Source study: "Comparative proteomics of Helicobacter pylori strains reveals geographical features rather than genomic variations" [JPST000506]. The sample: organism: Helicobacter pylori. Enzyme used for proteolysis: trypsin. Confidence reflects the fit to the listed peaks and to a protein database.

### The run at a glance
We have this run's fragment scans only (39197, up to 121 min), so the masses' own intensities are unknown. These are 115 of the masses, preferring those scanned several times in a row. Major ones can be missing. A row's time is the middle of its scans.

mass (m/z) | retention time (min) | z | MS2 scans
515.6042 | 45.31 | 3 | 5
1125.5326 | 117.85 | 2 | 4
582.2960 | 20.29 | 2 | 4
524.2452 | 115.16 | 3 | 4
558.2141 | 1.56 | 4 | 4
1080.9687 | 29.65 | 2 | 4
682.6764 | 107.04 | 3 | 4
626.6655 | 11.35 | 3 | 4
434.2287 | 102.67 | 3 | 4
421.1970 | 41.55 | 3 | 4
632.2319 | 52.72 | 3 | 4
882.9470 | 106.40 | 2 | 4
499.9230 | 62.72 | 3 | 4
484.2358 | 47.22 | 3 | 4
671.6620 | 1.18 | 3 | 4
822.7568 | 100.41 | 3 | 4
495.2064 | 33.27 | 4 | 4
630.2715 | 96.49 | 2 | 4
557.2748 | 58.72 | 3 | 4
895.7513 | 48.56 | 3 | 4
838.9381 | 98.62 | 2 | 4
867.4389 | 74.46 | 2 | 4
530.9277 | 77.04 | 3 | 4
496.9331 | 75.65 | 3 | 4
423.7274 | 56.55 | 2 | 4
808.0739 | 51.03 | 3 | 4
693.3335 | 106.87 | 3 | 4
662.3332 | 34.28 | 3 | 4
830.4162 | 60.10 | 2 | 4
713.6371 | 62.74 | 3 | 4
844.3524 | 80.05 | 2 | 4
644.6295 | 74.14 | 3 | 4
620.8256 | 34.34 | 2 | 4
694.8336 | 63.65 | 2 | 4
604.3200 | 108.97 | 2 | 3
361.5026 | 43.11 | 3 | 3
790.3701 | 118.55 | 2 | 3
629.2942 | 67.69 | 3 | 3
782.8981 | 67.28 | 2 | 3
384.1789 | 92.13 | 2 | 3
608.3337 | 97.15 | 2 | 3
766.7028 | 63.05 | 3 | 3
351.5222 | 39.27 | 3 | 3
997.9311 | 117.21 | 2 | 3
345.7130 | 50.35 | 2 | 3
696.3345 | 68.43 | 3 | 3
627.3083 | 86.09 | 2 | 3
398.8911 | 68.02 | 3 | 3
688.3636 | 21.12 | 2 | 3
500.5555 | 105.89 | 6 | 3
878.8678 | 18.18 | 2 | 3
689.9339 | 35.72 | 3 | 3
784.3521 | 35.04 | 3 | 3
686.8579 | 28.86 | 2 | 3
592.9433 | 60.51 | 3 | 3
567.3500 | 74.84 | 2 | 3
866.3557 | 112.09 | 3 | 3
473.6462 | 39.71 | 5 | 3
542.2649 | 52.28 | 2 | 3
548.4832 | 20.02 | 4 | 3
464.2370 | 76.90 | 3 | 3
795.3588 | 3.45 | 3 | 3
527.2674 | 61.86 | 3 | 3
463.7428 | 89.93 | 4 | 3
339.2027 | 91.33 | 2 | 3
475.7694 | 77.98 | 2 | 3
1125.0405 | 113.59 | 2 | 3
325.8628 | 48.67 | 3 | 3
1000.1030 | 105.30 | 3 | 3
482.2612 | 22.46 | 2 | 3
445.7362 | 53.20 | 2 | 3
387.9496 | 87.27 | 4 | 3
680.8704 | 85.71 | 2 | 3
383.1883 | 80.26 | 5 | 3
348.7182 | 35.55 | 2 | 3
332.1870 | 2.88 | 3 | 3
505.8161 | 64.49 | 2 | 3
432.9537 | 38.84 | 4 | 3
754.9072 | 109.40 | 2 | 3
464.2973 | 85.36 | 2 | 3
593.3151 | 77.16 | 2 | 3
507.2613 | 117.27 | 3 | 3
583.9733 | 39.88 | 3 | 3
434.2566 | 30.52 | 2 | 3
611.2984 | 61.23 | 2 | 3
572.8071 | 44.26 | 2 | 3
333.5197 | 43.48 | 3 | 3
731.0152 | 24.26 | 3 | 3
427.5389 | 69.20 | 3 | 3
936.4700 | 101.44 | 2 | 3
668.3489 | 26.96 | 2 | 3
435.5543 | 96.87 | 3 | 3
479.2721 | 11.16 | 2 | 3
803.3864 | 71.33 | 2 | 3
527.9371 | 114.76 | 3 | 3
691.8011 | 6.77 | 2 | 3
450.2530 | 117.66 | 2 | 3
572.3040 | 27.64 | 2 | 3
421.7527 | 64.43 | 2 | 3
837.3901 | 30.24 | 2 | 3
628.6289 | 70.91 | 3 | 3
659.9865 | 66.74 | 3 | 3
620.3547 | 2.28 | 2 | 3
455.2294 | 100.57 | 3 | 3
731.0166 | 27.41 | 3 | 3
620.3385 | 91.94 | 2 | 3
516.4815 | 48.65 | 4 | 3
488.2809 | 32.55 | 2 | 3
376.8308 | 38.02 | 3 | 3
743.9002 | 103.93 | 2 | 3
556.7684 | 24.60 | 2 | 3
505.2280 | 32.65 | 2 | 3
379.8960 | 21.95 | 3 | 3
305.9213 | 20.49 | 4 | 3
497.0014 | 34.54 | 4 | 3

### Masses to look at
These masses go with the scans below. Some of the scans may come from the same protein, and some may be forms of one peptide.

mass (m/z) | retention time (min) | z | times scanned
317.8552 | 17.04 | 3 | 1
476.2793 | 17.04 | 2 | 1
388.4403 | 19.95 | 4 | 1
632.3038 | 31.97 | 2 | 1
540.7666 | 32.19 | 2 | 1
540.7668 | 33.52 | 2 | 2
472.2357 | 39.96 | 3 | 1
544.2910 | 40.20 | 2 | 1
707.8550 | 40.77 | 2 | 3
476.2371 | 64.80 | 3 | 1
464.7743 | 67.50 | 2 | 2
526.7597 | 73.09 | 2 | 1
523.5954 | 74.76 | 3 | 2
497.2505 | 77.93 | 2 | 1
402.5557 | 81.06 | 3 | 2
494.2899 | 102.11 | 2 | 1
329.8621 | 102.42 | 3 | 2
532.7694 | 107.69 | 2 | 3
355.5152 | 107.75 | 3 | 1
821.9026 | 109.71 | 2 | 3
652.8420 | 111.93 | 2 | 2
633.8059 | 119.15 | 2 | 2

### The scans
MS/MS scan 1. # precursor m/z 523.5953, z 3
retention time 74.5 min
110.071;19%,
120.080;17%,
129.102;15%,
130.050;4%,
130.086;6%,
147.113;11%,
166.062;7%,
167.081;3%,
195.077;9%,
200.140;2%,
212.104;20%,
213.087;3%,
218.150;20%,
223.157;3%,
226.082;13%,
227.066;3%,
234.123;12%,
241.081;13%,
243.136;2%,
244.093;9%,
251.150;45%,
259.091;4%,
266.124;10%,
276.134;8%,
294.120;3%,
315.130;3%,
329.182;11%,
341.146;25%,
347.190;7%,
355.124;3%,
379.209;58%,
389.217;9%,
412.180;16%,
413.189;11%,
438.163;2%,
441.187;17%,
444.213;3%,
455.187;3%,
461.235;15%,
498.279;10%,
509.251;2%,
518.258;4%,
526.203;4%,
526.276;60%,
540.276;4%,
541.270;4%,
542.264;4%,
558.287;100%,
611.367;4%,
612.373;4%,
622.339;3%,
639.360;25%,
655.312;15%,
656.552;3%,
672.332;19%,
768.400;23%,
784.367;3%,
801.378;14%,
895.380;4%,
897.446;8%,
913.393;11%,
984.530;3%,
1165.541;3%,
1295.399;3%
Sequence: IHQFLEENPNEAK
Reliability: 0.99
Protein: DNA gyrase subunit B (gyrB, P55992)
Peak identities: 110.07 H immonium; 120.08 F immonium; 129.10 y1-18; 130.09 y1-17; 147.11 y1; 200.14 y2-18; 212.10 int. NP; 218.15 y2; 223.16 a2; 226.08 int. EN-18; 241.08 int. EE-18; 243.14 int. LE; 244.09 int. EN; 251.15 b2; 259.09 int. EE; 266.12 int. HQ; 276.13 int. QF; 315.13 int. NEA; 329.18 y3-18; 341.15 int. ENP; 347.19 y3; 379.21 b3; 389.22 int. QFL; 412.18 int. PNEA; 444.21 y4-17; 455.19 int. ENPN; 461.24 y4; 498.28 a4; 509.25 b4-17; 518.26 int. QFLE; 526.28 b4; 540.28 y5-18; 558.29 y5; 611.37 a5; 622.34 b5-17; 639.36 b5; 672.33 y6; 768.40 b6; 801.38 y7; 897.45 b7; 913.39 y8-17

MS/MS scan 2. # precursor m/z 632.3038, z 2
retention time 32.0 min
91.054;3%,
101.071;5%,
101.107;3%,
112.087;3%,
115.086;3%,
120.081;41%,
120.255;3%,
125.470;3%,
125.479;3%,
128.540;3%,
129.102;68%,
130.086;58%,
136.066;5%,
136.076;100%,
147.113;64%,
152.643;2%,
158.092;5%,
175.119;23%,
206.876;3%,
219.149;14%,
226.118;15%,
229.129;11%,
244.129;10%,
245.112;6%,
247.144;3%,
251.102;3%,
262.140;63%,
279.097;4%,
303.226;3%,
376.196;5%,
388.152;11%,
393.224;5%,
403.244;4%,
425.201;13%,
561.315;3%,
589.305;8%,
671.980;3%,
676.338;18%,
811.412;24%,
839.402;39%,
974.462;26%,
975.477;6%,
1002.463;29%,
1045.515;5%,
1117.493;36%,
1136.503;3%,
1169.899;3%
Sequence: FVRGESYYDK
Reliability: 0.99
Protein: Signal recognition particle receptor FtsY (ftsY, Q9ZL80)
Peak identities: 101.11 K immonium; 112.09 R-17 immonium; 120.08 F immonium; 129.10 y1-18; 130.09 y1-17; 136.08 Y immonium; 147.11 y1; 219.15 a2; 229.13 b2-18; 244.13 y2-18; 245.11 y2-17; 247.14 b2; 251.10 int. SY; 262.14 y2; 279.10 int. YD; 403.24 b3; 425.20 y3; 561.32 a5; 589.31 b5; 676.34 b6; 811.41 a7; 839.40 b7; 1002.46 b8; 1117.49 b9

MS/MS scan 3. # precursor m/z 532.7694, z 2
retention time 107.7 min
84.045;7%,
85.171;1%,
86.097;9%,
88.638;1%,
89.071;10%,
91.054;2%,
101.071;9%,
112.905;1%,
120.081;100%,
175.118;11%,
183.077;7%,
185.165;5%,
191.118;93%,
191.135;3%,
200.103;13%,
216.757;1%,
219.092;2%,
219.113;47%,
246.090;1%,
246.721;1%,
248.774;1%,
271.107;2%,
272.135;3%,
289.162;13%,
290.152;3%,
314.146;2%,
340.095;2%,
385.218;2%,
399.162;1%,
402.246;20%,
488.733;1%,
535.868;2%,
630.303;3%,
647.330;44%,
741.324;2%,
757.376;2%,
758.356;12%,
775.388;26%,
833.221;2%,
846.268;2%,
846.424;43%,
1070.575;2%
Sequence: AFAQNMLNR
Reliability: 0.99
Protein: a variant or close relative of Outer membrane protein (F7209_03290, A0ABD6HNB4)
Peak identities: 84.05 Q-17 immonium; 86.10 L/I immonium; 101.07 Q immonium; 120.08 F immonium; 175.12 y1; 191.12 a2; 200.10 int. AQ; 219.11 b2; 246.09 int. NM; 289.16 y2; 290.15 b3; 314.15 int. AQN; 385.22 y3-17; 402.25 y3; 488.73 y8-17^2; 630.30 y5-17; 647.33 y5; 775.39 y6; 846.42 y7

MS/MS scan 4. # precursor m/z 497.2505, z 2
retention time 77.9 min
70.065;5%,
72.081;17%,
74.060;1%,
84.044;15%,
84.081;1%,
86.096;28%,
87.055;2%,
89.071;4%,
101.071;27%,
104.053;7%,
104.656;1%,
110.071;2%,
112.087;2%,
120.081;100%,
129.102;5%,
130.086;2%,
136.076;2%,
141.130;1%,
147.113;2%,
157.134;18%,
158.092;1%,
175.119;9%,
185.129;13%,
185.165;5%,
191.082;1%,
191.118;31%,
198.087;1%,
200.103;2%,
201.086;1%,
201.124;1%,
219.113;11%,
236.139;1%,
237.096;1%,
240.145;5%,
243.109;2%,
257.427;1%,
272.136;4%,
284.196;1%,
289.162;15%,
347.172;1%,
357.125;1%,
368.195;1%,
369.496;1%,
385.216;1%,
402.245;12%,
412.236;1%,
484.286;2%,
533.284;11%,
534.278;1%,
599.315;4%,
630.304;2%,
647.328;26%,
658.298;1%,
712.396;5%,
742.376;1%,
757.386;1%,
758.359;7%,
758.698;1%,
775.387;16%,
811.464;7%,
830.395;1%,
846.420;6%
Compared with scan 3, the neutral mass is about 71.04 Da lighter. The peaks in common include that scan's y1, y2, y3, y5, y6 and y7. Moved by the same mass: that scan's b3 to 219.11 (b2 here).
Sequence: FAQNMLNR
Reliability: 0.99
Protein: a variant or close relative of Outer membrane protein (F7209_03290, A0ABD6HNB4)
Peak identities: 84.04 Q-17 immonium; 86.10 L/I immonium; 87.06 N immonium; 101.07 Q immonium; 104.05 M immonium; 112.09 R-17 immonium; 120.08 F immonium; 158.09 y1-17; 175.12 y1; 191.12 a2; 200.10 int. AQ; 219.11 b2; 243.11 int. QN; 272.14 y2-17; 289.16 y2; 347.17 b3; 385.22 y3-17; 402.25 y3; 533.28 y4; 630.30 y5-17; 647.33 y5; 758.36 y6-17; 775.39 y6; 846.42 y7

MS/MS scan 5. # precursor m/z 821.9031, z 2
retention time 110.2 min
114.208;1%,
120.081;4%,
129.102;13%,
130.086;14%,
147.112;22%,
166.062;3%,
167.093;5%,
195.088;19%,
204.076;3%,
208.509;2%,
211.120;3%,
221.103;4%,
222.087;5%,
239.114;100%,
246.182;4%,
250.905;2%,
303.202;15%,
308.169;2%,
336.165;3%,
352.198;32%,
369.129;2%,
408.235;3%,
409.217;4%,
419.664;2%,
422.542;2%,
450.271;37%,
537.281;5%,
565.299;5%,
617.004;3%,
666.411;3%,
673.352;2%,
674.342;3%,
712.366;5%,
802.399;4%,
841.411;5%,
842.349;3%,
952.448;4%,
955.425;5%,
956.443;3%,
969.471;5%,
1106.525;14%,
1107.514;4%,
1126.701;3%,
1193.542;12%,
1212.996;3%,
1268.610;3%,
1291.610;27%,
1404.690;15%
Sequence: THIGQHQEFDFGVK
Reliability: 0.99
Protein: Outer membrane protein (AM496_06810, A0ABD4B4A8)
Peak identities: 120.08 F immonium; 129.10 y1-18; 130.09 y1-17; 147.11 y1; 211.12 a2; 221.10 b2-18; 239.11 b2; 246.18 y2; 303.20 y3; 352.20 b3; 409.22 b4; 450.27 y4; 537.28 b5; 565.30 y5; 674.34 b6; 712.37 y6; 802.40 b7; 841.41 y7; 952.45 y8-17; 969.47 y8; 1106.53 y9; 1193.54 b10; 1291.61 y11; 1404.69 y12

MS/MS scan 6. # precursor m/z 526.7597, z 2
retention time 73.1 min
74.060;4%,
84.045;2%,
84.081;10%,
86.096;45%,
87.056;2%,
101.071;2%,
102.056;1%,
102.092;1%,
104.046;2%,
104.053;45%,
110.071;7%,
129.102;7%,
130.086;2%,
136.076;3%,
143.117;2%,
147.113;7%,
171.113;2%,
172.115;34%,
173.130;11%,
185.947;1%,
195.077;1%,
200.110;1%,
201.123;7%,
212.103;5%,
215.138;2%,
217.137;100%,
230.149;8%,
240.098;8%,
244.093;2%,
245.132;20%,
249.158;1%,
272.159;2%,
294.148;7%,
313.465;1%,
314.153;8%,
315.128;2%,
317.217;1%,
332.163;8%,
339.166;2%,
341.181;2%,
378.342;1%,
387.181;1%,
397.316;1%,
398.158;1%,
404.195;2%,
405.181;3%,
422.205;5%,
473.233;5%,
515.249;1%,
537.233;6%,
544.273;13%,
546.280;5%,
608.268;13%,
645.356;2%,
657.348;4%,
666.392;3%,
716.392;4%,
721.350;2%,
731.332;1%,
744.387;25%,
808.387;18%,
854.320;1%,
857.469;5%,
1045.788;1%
Sequence: MLSLADQM(ox)K
Reliability: 0.99
Protein: a variant or close relative of Outer membrane protein (F7209_03290, A0ABD6HNB4)
Peak identities: 84.05 Q-17 immonium; 84.08 K-17 immonium; 86.10 L/I immonium; 101.07 Q immonium; 104.05 M immonium; 129.10 y1-18; 130.09 y1-17; 147.11 y1; 173.13 int. LS-28; 201.12 int. LS; 217.14 a2; 230.15 y2-64; 244.09 int. DQ; 245.13 b2; 272.16 int. SLA; 294.15 y2; 314.15 b3-18; 315.13 int. ADQ; 332.16 b3; 404.20 y3-18; 405.18 y3-17; 422.21 y3; 473.23 y4-64; 537.23 y4; 544.27 y5-64; 608.27 y5; 721.35 y6; 744.39 y7-64; 808.39 y7; 857.47 y8-64

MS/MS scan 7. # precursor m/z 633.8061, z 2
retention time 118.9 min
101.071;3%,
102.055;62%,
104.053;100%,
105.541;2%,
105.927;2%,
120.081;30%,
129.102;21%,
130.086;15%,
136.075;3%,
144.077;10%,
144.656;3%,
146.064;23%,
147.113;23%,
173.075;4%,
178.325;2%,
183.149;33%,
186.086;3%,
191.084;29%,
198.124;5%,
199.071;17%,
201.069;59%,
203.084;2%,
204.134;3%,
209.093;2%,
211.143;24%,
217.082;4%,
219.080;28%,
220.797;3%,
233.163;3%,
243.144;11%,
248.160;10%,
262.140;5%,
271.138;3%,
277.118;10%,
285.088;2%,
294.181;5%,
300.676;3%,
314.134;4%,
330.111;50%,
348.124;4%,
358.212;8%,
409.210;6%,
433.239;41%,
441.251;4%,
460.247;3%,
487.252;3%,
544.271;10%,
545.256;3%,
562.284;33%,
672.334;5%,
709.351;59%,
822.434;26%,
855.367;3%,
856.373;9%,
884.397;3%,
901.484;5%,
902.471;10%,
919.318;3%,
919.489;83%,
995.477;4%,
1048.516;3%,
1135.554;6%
Sequence: MSEPLFEGQTK
Reliability: 0.99
Protein: DNA gyrase subunit B (gyrB, P55992)
Peak identities: 101.07 Q immonium; 102.06 E immonium; 104.05 M immonium; 120.08 F immonium; 129.10 y1-18; 130.09 y1-17; 147.11 y1; 183.15 int. PL-28; 186.09 int. GQ; 191.08 a2; 199.07 int. SE-18; 201.07 b2-18; 211.14 int. PL; 217.08 int. SE; 219.08 b2; 248.16 y2; 277.12 int. FE; 314.13 int. SEP; 330.11 b3-18; 348.12 b3; 358.21 y3-18; 433.24 y4; 460.25 y8^2; 487.25 int. EPLF; 544.27 y5-18; 545.26 y5-17; 562.28 y5; 672.33 int. PLFEGQ; 709.35 y6; 822.43 y7; 901.48 y8-18; 902.47 y8-17; 919.49 y8; 1048.52 y9; 1135.55 y10

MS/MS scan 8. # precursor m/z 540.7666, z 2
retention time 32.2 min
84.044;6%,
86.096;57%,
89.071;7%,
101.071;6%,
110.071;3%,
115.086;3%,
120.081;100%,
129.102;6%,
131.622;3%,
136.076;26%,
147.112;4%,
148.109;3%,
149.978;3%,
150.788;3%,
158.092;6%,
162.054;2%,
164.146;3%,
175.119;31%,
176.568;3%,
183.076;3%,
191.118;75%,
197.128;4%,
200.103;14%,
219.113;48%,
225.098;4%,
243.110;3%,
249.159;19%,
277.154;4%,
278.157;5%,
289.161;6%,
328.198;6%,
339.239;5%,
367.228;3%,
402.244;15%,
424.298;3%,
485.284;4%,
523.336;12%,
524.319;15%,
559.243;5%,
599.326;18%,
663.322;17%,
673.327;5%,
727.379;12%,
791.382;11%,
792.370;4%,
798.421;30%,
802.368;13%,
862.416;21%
Relative to scan 3, this peptide measures about 15.99 Da heavier. The peaks in common include that scan's b2, y1, y2 and y3. Shifted by that mass: that scan's y5 to 663.32, y6 to 791.38, y7 to 862.42.
Sequence: AFAQNM(ox)LNR
Reliability: 0.99
Protein: a variant or close relative of Outer membrane protein (F7209_03290, A0ABD6HNB4)
Peak identities: 84.04 Q-17 immonium; 86.10 L/I immonium; 101.07 Q immonium; 120.08 F immonium; 158.09 y1-17; 175.12 y1; 191.12 a2; 200.10 int. AQ; 219.11 b2; 243.11 int. QN; 289.16 y2; 402.24 y3; 485.28 y4-64; 599.33 y5-64; 663.32 y5; 727.38 y6-64; 791.38 y6; 792.37 b7; 798.42 y7-64; 862.42 y7

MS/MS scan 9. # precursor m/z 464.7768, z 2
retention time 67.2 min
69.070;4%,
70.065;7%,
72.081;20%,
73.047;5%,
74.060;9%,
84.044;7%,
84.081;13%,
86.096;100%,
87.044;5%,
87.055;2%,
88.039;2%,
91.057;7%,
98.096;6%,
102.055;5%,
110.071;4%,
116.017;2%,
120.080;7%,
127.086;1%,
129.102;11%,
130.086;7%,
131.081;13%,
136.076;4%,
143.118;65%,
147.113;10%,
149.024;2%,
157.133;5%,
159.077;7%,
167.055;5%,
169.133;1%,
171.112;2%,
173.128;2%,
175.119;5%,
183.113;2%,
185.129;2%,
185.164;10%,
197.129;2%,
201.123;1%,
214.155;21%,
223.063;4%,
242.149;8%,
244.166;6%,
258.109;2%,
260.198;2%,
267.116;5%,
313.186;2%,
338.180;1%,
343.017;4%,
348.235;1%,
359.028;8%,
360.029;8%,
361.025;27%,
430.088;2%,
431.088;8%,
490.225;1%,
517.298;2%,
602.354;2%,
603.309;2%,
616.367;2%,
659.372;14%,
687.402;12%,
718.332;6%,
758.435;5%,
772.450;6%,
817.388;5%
Sequence: (cam)-LAAVEQLK
Reliability: 0.70
Protein: Signal recognition particle protein (ffh, Q9ZK62), if the peptide is right
Peak identities: 72.08 V immonium; 84.04 E-18 immonium; 84.08 K-17 immonium; 86.10 L/I immonium; 102.06 E immonium; 129.10 y1-18; 130.09 y1-17; 143.12 a1; 147.11 y1; 171.11 b1; 214.16 a2; 242.15 b2; 258.11 int. EQ; 260.20 y2; 313.19 b3; 517.30 y4; 616.37 y5; 687.40 y6; 758.44 y7

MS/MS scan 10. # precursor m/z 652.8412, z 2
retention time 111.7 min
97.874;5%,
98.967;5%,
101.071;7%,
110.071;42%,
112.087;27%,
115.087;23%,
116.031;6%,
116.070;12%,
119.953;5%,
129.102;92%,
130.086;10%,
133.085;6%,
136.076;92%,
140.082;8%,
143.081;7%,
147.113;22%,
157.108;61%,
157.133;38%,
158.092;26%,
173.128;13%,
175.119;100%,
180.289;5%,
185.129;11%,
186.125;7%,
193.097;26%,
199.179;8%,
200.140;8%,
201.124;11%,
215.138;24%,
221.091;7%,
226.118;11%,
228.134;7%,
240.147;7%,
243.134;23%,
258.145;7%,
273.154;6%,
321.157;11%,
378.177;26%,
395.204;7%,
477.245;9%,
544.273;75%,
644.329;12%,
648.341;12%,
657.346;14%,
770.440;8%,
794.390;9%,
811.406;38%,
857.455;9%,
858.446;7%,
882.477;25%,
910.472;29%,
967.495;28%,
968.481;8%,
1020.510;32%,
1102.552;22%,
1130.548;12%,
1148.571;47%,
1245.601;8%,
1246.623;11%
Sequence: RQYSLYVGYR
Reliability: 0.99
Protein: Outer membrane protein (AM496_06810, A0ABD4B4A8)
Peak identities: 101.07 Q immonium; 112.09 R-17 immonium; 136.08 Y immonium; 157.11 y1-18; 158.09 y1-17; 173.13 int. SL-28; 175.12 y1; 193.10 int. GY-28; 201.12 int. SL; 221.09 int. GY; 321.16 y2-17; 378.18 y3-17; 395.20 y3; 477.25 y4-17; 644.33 p-17^2; 648.34 b5; 657.35 y5; 794.39 b6-17; 811.41 b6; 857.46 y7; 882.48 a7; 910.47 b7; 967.50 b8; 1020.51 y8; 1130.55 b9; 1148.57 y9

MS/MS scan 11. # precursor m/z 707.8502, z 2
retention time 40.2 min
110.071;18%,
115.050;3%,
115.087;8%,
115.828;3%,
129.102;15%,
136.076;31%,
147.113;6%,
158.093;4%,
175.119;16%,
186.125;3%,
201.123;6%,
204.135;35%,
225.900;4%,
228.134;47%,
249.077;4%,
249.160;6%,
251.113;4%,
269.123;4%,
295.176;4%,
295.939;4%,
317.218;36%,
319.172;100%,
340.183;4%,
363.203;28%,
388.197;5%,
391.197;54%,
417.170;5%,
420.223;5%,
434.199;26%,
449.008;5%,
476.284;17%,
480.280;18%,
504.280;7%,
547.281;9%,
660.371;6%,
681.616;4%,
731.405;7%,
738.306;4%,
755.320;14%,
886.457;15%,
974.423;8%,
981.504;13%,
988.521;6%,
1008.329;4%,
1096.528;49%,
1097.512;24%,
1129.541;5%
Sequence: ERENPEILN(deam)GSR
Reliability: 0.99
Protein: Signal recognition particle protein (ffh, Q9ZK62)
Peak identities: 158.09 y1-17; 175.12 y1; 269.12 b2-17; 319.17 y3; 417.17 y4-17; 434.20 y4; 547.28 y5; 660.37 y6; 738.31 b6-17; 755.32 b6; 886.46 y8; 981.50 b8; 1096.53 b9; 1129.54 y10

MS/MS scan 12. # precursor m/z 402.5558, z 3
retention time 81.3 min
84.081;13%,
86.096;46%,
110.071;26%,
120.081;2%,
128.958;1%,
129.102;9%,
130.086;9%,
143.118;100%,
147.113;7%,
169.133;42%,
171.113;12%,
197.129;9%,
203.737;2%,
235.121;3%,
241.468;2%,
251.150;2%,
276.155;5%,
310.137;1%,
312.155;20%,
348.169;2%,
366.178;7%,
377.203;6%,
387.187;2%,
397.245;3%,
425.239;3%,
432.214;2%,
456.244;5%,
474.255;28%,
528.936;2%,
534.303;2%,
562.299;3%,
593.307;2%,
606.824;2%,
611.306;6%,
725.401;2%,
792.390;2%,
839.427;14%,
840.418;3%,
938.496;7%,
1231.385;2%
Sequence: GIPVDIHPTEK
Reliability: 0.99
Protein: DNA gyrase subunit B (gyrB, P55992)
Peak identities: 84.08 K-17 immonium; 86.10 L/I immonium; 110.07 H immonium; 129.10 y1-18; 130.09 y1-17; 143.12 a2; 147.11 y1; 169.13 int. PV-28; 171.11 b2; 197.13 int. PV; 235.12 int. HP; 251.15 int. IH; 276.16 y2; 312.16 int. PVD; 366.18 int. DIH; 377.20 y3; 425.24 int. IPVD; 456.24 y4-18; 474.26 y4; 562.30 int. PVDIH; 593.31 y5-18; 839.43 y7; 938.50 y8

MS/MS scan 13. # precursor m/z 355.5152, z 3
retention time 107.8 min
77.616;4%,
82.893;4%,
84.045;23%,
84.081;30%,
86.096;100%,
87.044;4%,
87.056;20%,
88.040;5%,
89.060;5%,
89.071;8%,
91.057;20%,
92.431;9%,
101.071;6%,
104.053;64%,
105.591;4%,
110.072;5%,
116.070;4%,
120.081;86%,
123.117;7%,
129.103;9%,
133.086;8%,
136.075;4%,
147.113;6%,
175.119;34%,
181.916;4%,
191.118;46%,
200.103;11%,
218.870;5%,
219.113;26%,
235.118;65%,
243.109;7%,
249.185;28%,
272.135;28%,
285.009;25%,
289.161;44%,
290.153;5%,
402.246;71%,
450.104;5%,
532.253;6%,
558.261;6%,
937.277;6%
The same neutral mass as scan 3, in a different charge state and at about the same time. Recurring here: that scan's b2, b3, y1, y2 and y3.
Sequence: AFAQNMLNR
Reliability: 0.99
Protein: a variant or close relative of Outer membrane protein (F7209_03290, A0ABD6HNB4)
Peak identities: 84.05 Q-17 immonium; 86.10 L/I immonium; 87.06 N immonium; 101.07 Q immonium; 104.05 M immonium; 120.08 F immonium; 175.12 y1; 191.12 a2; 200.10 int. AQ; 219.11 b2; 243.11 int. QN; 272.14 b3-18; 289.16 y2; 290.15 b3; 402.25 y3; 532.25 b5

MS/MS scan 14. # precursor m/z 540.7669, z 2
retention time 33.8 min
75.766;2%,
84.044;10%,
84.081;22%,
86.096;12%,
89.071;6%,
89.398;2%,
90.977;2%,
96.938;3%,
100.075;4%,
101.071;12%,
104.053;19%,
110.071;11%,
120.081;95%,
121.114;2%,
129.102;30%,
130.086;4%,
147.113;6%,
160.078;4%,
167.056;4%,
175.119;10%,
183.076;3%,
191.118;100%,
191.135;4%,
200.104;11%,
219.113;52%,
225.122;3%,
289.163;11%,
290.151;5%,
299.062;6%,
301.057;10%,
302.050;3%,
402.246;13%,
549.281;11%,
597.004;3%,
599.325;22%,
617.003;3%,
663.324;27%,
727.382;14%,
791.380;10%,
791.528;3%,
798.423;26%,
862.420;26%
The same precursor as scan 8, but 2 min later. Shared peaks include that scan's b2, y1, y2, y3, y5, y6 and y7.
Sequence: AFAQNM(ox)LNR
Reliability: 0.99
Protein: a variant or close relative of Outer membrane protein (F7209_03290, A0ABD6HNB4)
Peak identities: 84.04 Q-17 immonium; 86.10 L/I immonium; 101.07 Q immonium; 104.05 M immonium; 120.08 F immonium; 175.12 y1; 191.12 a2; 200.10 int. AQ; 219.11 b2; 289.16 y2; 290.15 b3; 402.25 y3; 549.28 y4; 599.33 y5-64; 663.32 y5; 727.38 y6-64; 791.38 y6; 798.42 y7-64; 862.42 y7

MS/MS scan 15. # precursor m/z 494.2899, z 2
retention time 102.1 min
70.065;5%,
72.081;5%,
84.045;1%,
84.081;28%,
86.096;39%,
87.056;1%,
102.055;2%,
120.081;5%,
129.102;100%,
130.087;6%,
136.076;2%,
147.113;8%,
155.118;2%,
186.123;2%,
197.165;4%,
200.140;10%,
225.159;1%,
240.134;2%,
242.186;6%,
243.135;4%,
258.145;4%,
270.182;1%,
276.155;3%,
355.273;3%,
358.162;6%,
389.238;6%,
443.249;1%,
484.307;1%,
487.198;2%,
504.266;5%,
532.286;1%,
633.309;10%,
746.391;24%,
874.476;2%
Sequence: LKIEDLEK
Reliability: 0.99
Protein: DNA gyrase subunit B (gyrB, P55992)
Peak identities: 84.05 E-18 immonium; 84.08 K-17 immonium; 86.10 L/I immonium; 102.06 E immonium; 129.10 y1-18; 130.09 y1-17; 147.11 y1; 225.16 b2-17; 242.19 b2; 258.15 y2-18; 276.16 y2; 355.27 b3; 358.16 int. IED; 389.24 y3; 484.31 b4; 504.27 y4; 633.31 y5; 746.39 y6

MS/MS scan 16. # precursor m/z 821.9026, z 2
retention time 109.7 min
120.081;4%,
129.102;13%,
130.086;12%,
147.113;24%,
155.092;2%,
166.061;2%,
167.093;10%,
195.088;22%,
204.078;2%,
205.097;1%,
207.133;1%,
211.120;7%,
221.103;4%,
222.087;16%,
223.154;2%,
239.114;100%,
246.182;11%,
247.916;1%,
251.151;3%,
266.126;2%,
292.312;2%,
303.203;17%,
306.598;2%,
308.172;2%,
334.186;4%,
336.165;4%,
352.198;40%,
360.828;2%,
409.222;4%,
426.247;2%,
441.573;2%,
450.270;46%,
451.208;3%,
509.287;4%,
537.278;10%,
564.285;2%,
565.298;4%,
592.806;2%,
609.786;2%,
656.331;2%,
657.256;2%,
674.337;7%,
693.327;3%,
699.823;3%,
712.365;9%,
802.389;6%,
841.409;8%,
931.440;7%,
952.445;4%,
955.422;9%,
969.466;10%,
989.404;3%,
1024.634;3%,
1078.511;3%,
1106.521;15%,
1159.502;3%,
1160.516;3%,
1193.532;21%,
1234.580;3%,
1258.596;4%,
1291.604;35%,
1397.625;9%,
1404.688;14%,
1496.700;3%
Same precursor as scan 5. Recurring here: scan 5's y4, y5, y6, y7, y8, y9, y11 and y12.
Sequence: THIGQHQEFDFGVK
Reliability: 0.99
Protein: Outer membrane protein (AM496_06810, A0ABD4B4A8)
Peak identities: 120.08 F immonium; 129.10 y1-18; 130.09 y1-17; 147.11 y1; 205.10 int. FG; 211.12 a2; 221.10 b2-18; 223.15 int. HI-28; 239.11 b2; 246.18 y2; 251.15 int. HI; 266.13 int. QH; 303.20 y3; 308.17 int. HIG; 334.19 b3-18; 352.20 b3; 409.22 b4; 450.27 y4; 451.21 int. GQHQ; 537.28 b5; 565.30 y5; 656.33 b6-18; 674.34 b6; 712.37 y6; 802.39 b7; 841.41 y7; 931.44 b8; 952.45 y8-17; 969.47 y8; 1078.51 b9; 1106.52 y9; 1193.53 b10; 1234.58 y10; 1291.60 y11; 1397.63 b12; 1404.69 y12; 1496.70 b13

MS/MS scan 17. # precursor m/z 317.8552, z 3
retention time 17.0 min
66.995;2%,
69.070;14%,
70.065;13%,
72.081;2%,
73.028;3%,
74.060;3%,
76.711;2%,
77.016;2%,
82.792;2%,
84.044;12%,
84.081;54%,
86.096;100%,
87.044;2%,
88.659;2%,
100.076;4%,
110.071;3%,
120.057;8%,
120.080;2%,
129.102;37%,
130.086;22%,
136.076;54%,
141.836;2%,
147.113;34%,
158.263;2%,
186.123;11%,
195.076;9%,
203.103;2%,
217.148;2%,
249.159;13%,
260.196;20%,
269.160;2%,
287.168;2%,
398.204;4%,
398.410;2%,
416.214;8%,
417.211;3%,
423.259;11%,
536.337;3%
Sequence: GKTEIYLK
Reliability: 0.99
Protein: DNA gyrase subunit B (gyrB, P55992)
Peak identities: 74.06 y1^2; 84.04 E-18 immonium; 84.08 K-17 immonium; 86.10 L/I immonium; 129.10 y1-18; 130.09 y1-17; 136.08 Y immonium; 147.11 y1; 186.12 b2; 260.20 y2; 269.16 b3-18; 287.17 b3; 398.20 b4-18; 416.21 b4; 423.26 y3; 536.34 y4

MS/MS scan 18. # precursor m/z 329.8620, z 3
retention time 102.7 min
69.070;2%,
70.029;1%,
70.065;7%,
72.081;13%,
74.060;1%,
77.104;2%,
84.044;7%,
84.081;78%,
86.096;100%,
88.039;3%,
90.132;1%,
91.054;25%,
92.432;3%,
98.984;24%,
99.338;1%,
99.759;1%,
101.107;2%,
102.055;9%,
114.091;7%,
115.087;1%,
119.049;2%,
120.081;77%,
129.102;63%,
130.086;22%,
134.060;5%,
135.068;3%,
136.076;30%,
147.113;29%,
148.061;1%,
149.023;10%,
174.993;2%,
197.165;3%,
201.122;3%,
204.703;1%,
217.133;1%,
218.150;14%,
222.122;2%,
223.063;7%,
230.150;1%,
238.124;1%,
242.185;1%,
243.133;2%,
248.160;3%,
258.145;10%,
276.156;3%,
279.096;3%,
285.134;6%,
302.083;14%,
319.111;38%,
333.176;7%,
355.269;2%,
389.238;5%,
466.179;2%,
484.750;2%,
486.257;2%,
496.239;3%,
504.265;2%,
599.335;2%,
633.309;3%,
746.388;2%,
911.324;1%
Same neutral mass as scan 15, in a different charge state. Recurring here: scan 15's b2, b3, y1, y2, y3, y4, y5 and y6.
Sequence: LKIEDLEK
Reliability: 0.99
Protein: DNA gyrase subunit B (gyrB, P55992)
Peak identities: 74.06 y1^2; 84.04 E-18 immonium; 84.08 K-17 immonium; 86.10 L/I immonium; 88.04 D immonium; 101.11 K immonium; 102.06 E immonium; 129.10 y1-18; 130.09 y1-17; 147.11 y1; 242.19 b2; 258.15 y2-18; 276.16 y2; 355.27 b3; 389.24 y3; 486.26 y4-18; 504.27 y4; 599.34 b5; 633.31 y5; 746.39 y6

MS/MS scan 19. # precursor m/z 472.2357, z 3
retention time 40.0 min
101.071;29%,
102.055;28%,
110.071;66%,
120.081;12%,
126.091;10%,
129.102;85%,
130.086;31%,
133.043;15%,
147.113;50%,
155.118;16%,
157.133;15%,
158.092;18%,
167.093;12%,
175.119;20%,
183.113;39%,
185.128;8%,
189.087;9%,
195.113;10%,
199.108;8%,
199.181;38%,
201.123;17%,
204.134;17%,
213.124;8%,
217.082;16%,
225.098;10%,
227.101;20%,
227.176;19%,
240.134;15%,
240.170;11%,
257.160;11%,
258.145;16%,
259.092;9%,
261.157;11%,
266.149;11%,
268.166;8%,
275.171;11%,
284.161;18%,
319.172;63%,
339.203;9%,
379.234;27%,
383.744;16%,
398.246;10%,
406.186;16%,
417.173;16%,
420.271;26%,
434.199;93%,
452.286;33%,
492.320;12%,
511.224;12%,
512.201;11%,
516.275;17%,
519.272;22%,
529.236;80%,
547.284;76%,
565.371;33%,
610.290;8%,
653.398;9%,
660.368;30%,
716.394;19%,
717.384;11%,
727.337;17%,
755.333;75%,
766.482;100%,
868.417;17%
The same neutral mass as scan 11, in a different charge state and at about the same time. Shared peaks include scan 11's b6, y1, y3, y4, y5 and y6.
Sequence: ERENPEILN(deam)GSR
Reliability: 0.99
Protein: Signal recognition particle protein (ffh, Q9ZK62)
Peak identities: 102.06 a1; 158.09 y1-17; 175.12 y1; 319.17 y3; 417.17 y4-17; 434.20 y4; 511.22 b4-18; 529.24 b4; 547.28 y5; 660.37 y6; 727.34 a6; 755.33 b6; 868.42 b7

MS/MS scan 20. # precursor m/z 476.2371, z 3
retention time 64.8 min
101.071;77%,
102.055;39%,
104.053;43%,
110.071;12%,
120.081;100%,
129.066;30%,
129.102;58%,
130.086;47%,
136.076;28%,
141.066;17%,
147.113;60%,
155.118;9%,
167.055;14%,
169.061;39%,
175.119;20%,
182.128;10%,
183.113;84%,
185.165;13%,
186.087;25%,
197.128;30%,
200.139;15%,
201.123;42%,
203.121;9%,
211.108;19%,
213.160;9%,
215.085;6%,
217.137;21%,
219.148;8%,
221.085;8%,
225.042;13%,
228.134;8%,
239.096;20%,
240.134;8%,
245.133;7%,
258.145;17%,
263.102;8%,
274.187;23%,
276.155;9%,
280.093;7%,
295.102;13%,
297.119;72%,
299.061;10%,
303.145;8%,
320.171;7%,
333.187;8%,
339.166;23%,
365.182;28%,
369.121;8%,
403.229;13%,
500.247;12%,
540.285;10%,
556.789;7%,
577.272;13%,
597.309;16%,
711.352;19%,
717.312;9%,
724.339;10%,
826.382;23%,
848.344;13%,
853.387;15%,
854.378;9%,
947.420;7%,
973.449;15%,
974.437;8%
Sequence: EGQIYRQEFEK
Reliability: 0.90
Protein: DNA gyrase subunit B (gyrB, P55992)
Peak identities: 101.07 Q immonium; 102.06 a1; 120.08 F immonium; 129.10 y1-18; 130.09 y1-17; 136.08 Y immonium; 147.11 y1; 169.06 b2-18; 258.15 y2-18; 276.16 y2; 297.12 b3-18; 365.18 b6-18^2; 500.25 y7^2; 556.79 y8^2; 577.27 int. YRQE

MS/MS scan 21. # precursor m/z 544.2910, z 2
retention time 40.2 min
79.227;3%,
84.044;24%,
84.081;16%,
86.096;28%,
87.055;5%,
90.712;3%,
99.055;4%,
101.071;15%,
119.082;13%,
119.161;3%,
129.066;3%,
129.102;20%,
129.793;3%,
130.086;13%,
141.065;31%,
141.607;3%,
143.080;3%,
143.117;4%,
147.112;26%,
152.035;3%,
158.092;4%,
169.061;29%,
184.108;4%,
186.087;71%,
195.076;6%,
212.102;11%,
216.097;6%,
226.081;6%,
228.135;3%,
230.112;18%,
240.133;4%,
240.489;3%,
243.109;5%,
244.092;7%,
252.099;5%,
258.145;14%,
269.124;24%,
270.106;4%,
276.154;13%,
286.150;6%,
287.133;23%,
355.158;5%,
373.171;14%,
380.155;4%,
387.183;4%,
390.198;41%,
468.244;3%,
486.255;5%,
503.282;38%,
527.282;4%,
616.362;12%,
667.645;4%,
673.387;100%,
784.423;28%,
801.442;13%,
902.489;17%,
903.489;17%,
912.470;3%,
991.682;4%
Sequence: ANTQGLIGE(cam)K
Reliability: 0.40
Protein: Outer membrane protein (F7209_03290, A0ABD6HNB4), if the peptide is right
Peak identities: 84.04 Q-17 immonium; 84.08 K-17 immonium; 86.10 L/I immonium; 87.06 N immonium; 101.07 Q immonium; 129.10 y1-18; 130.09 y1-17; 147.11 y1; 158.09 a2; 169.06 b2-17; 186.09 b2; 212.10 int. TQ-18; 216.10 int. NT; 226.08 int. GE(cam)-18; 230.11 int. TQ; 244.09 int. GE(cam); 269.12 b3-18; 270.11 b3-17; 287.13 b3; 373.17 y3-17; 390.20 y3; 486.26 y4-17; 503.28 y4; 616.36 y5; 673.39 y6; 784.42 y7-17; 801.44 y7; 902.49 y8; 903.49 y8+i

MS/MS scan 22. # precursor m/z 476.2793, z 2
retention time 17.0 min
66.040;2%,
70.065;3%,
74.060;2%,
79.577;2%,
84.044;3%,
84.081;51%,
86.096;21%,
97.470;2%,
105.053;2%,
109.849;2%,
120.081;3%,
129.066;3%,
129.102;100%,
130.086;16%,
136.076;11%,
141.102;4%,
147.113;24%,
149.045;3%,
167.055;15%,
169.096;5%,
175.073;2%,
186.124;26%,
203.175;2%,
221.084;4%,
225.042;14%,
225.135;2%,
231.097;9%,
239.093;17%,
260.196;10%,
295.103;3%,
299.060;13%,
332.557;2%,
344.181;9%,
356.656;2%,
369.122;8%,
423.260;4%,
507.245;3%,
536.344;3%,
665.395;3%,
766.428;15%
Same neutral mass as scan 17, at another charge and at about the same time. Shared peaks include scan 17's b2, y1, y2, y3 and y4.
Sequence: GKTEIYLK
Reliability: 0.99
Protein: DNA gyrase subunit B (gyrB, P55992)
Peak identities: 74.06 T immonium; 84.04 E-18 immonium; 84.08 K-17 immonium; 86.10 L/I immonium; 129.10 y1-18; 130.09 y1-17; 136.08 Y immonium; 147.11 y1; 169.10 b2-17; 186.12 b2; 260.20 y2; 344.18 int. TEI; 423.26 y3; 507.25 int. TEIY; 536.34 y4; 766.43 y6

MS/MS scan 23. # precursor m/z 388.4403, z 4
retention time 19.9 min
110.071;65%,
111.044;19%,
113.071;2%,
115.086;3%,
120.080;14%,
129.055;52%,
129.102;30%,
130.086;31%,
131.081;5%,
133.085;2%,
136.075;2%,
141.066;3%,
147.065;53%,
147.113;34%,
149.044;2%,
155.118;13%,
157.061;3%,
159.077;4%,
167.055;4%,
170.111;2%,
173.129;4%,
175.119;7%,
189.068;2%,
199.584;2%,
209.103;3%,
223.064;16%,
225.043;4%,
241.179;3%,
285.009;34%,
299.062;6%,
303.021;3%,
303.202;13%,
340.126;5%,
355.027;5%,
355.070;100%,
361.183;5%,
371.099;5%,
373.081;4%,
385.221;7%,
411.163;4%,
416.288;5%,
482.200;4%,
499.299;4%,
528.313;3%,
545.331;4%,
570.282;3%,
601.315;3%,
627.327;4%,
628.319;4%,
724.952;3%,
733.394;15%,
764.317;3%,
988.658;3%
Sequence: ASDHAAQHGMELGVK
Reliability: 0.98
Protein: Outer membrane protein (F7209_03290, A0ABD6HNB4)
Peak identities: 110.07 H immonium; 129.10 y1-18; 130.09 y1-17; 131.08 a2; 141.07 b2-18; 147.11 y1; 159.08 b2; 303.20 y3; 340.13 int. SDH; 411.16 b4; 416.29 y4; 482.20 b5; 545.33 y5; 733.39 y7

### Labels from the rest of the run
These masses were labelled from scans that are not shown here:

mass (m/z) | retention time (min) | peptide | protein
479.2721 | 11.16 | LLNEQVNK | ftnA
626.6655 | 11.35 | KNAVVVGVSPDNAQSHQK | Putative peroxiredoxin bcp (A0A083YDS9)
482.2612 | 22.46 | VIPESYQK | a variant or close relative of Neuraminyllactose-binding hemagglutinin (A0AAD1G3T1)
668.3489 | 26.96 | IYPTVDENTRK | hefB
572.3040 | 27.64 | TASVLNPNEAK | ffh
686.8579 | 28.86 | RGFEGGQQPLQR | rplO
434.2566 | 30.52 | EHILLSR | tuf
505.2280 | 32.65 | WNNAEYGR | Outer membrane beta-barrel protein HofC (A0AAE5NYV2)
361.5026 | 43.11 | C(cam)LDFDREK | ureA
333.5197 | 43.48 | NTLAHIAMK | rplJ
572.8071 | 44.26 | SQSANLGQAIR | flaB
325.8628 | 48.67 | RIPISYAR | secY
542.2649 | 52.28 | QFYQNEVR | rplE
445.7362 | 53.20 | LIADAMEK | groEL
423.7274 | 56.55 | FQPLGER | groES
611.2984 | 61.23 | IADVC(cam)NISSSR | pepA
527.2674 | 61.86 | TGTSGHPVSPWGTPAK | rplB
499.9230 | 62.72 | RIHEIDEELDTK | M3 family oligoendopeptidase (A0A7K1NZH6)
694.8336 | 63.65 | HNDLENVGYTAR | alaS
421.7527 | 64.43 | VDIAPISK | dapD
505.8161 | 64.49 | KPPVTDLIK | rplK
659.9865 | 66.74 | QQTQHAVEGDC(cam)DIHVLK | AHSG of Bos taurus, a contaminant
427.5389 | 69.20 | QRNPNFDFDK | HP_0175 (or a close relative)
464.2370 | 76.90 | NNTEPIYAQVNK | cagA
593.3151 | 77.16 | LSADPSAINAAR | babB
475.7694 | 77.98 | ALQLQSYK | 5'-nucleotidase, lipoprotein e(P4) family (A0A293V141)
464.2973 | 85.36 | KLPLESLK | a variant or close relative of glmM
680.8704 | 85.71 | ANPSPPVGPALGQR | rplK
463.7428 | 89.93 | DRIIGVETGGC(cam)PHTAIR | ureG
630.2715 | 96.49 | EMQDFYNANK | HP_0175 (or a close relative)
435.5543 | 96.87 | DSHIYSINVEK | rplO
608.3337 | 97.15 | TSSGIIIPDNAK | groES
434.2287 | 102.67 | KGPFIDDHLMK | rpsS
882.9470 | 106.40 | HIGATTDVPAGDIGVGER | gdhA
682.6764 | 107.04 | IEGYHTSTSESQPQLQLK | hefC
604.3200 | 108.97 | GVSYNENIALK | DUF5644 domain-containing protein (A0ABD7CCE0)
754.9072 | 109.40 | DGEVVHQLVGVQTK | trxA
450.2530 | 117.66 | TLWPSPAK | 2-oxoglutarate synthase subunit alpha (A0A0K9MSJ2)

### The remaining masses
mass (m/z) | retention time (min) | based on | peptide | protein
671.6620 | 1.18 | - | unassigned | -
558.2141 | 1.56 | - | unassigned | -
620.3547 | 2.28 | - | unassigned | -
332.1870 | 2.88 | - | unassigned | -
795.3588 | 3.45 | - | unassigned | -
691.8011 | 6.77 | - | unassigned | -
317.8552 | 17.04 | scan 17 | GKTEIYLK | gyrB
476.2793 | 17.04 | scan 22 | GKTEIYLK | gyrB
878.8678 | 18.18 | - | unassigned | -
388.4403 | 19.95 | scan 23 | ASDHAAQHGMELGVK | Outer membrane protein (A0ABD6HNB4)
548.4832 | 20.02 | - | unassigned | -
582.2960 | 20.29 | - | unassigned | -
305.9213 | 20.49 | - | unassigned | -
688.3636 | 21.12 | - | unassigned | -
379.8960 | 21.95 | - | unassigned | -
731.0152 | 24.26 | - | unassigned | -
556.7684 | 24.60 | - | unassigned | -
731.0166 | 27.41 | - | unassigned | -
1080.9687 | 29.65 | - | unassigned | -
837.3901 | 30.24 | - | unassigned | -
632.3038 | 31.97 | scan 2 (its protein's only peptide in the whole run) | FVRGESYYDK | ftsY (rests on one peptide)
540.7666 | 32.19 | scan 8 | AFAQNM(ox)LNR | a variant or close relative of Outer membrane protein (A0ABD6HNB4)
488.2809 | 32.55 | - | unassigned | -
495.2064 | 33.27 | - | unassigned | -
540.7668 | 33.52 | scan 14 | AFAQNM(ox)LNR | a variant or close relative of Outer membrane protein (A0ABD6HNB4)
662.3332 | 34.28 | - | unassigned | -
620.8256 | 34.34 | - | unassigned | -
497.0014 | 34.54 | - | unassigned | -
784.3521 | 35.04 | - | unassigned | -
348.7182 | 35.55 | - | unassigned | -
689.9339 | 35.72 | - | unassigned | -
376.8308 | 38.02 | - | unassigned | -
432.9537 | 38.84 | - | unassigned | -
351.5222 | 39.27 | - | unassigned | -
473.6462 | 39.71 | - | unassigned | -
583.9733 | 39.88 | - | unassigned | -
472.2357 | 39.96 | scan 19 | ERENPEILN(deam)GSR | ffh
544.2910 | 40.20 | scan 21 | ANTQGLIGE(cam)K (only a guess) | Outer membrane protein (A0ABD6HNB4), if the peptide is right
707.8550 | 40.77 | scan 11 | ERENPEILN(deam)GSR | ffh
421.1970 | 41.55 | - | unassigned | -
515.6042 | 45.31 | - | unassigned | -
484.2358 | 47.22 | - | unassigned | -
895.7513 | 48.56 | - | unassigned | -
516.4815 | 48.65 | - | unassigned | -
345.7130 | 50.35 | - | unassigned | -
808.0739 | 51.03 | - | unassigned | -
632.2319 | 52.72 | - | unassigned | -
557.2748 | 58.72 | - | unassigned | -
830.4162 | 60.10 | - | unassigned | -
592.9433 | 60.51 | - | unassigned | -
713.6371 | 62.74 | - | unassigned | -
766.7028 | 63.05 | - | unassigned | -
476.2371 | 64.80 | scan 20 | EGQIYRQEFEK | gyrB
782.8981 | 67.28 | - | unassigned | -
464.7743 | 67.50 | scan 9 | (cam)-LAAVEQLK (uncertain) | ffh, if the peptide is right
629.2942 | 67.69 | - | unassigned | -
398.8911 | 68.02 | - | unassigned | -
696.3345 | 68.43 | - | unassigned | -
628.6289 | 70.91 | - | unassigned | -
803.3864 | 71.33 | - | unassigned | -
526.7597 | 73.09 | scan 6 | MLSLADQM(ox)K | a variant or close relative of Outer membrane protein (A0ABD6HNB4)
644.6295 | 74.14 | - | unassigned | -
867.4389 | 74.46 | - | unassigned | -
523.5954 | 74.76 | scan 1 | IHQFLEENPNEAK | gyrB
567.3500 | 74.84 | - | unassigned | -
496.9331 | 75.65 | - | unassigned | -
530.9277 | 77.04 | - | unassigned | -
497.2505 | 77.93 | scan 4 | FAQNMLNR | a variant or close relative of Outer membrane protein (A0ABD6HNB4)
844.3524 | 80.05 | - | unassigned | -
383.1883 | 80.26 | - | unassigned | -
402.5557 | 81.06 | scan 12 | GIPVDIHPTEK | gyrB
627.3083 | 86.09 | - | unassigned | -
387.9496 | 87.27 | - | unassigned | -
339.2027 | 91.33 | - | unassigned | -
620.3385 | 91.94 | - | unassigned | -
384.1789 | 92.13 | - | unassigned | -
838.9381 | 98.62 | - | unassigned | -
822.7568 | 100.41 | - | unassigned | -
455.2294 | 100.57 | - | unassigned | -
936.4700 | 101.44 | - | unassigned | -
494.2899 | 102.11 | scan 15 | LKIEDLEK | gyrB
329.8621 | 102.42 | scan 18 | LKIEDLEK | gyrB
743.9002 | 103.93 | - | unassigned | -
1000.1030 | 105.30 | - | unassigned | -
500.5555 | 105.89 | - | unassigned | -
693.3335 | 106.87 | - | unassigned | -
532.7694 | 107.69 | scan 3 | AFAQNMLNR | a variant or close relative of Outer membrane protein (A0ABD6HNB4)
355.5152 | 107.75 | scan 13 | AFAQNMLNR | a variant or close relative of Outer membrane protein (A0ABD6HNB4)
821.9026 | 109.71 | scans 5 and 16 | THIGQHQEFDFGVK | Outer membrane protein (A0ABD4B4A8)
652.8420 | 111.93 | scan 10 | RQYSLYVGYR | Outer membrane protein (A0ABD4B4A8)
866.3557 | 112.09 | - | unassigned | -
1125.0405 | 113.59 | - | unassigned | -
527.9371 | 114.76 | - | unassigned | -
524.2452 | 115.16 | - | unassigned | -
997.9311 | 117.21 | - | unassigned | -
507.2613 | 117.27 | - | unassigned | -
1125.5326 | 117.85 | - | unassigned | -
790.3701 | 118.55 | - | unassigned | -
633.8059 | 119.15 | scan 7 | MSEPLFEGQTK | gyrB

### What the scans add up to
- Scans 1, 7, 12, 15, 17, 18, 20 and 22: 6 peptides of DNA gyrase subunit B (gyrB, P55992). These scans cover residues 75-85, 135-145, 325-335, 355-367, 537-544 and 734-741 of its 773 residues.
- Scans 3, 4, 6, 8, 13, 14 and 23: 4 peptides of Outer membrane protein (F7209_03290, A0ABD6HNB4) or of its close relatives. Scan 21 may belong here too.
- Scans 5, 10 and 16: 2 peptides of Outer membrane protein (AM496_06810, A0ABD4B4A8). These scans cover residues 225-238 and 258-267 of its 270 residues.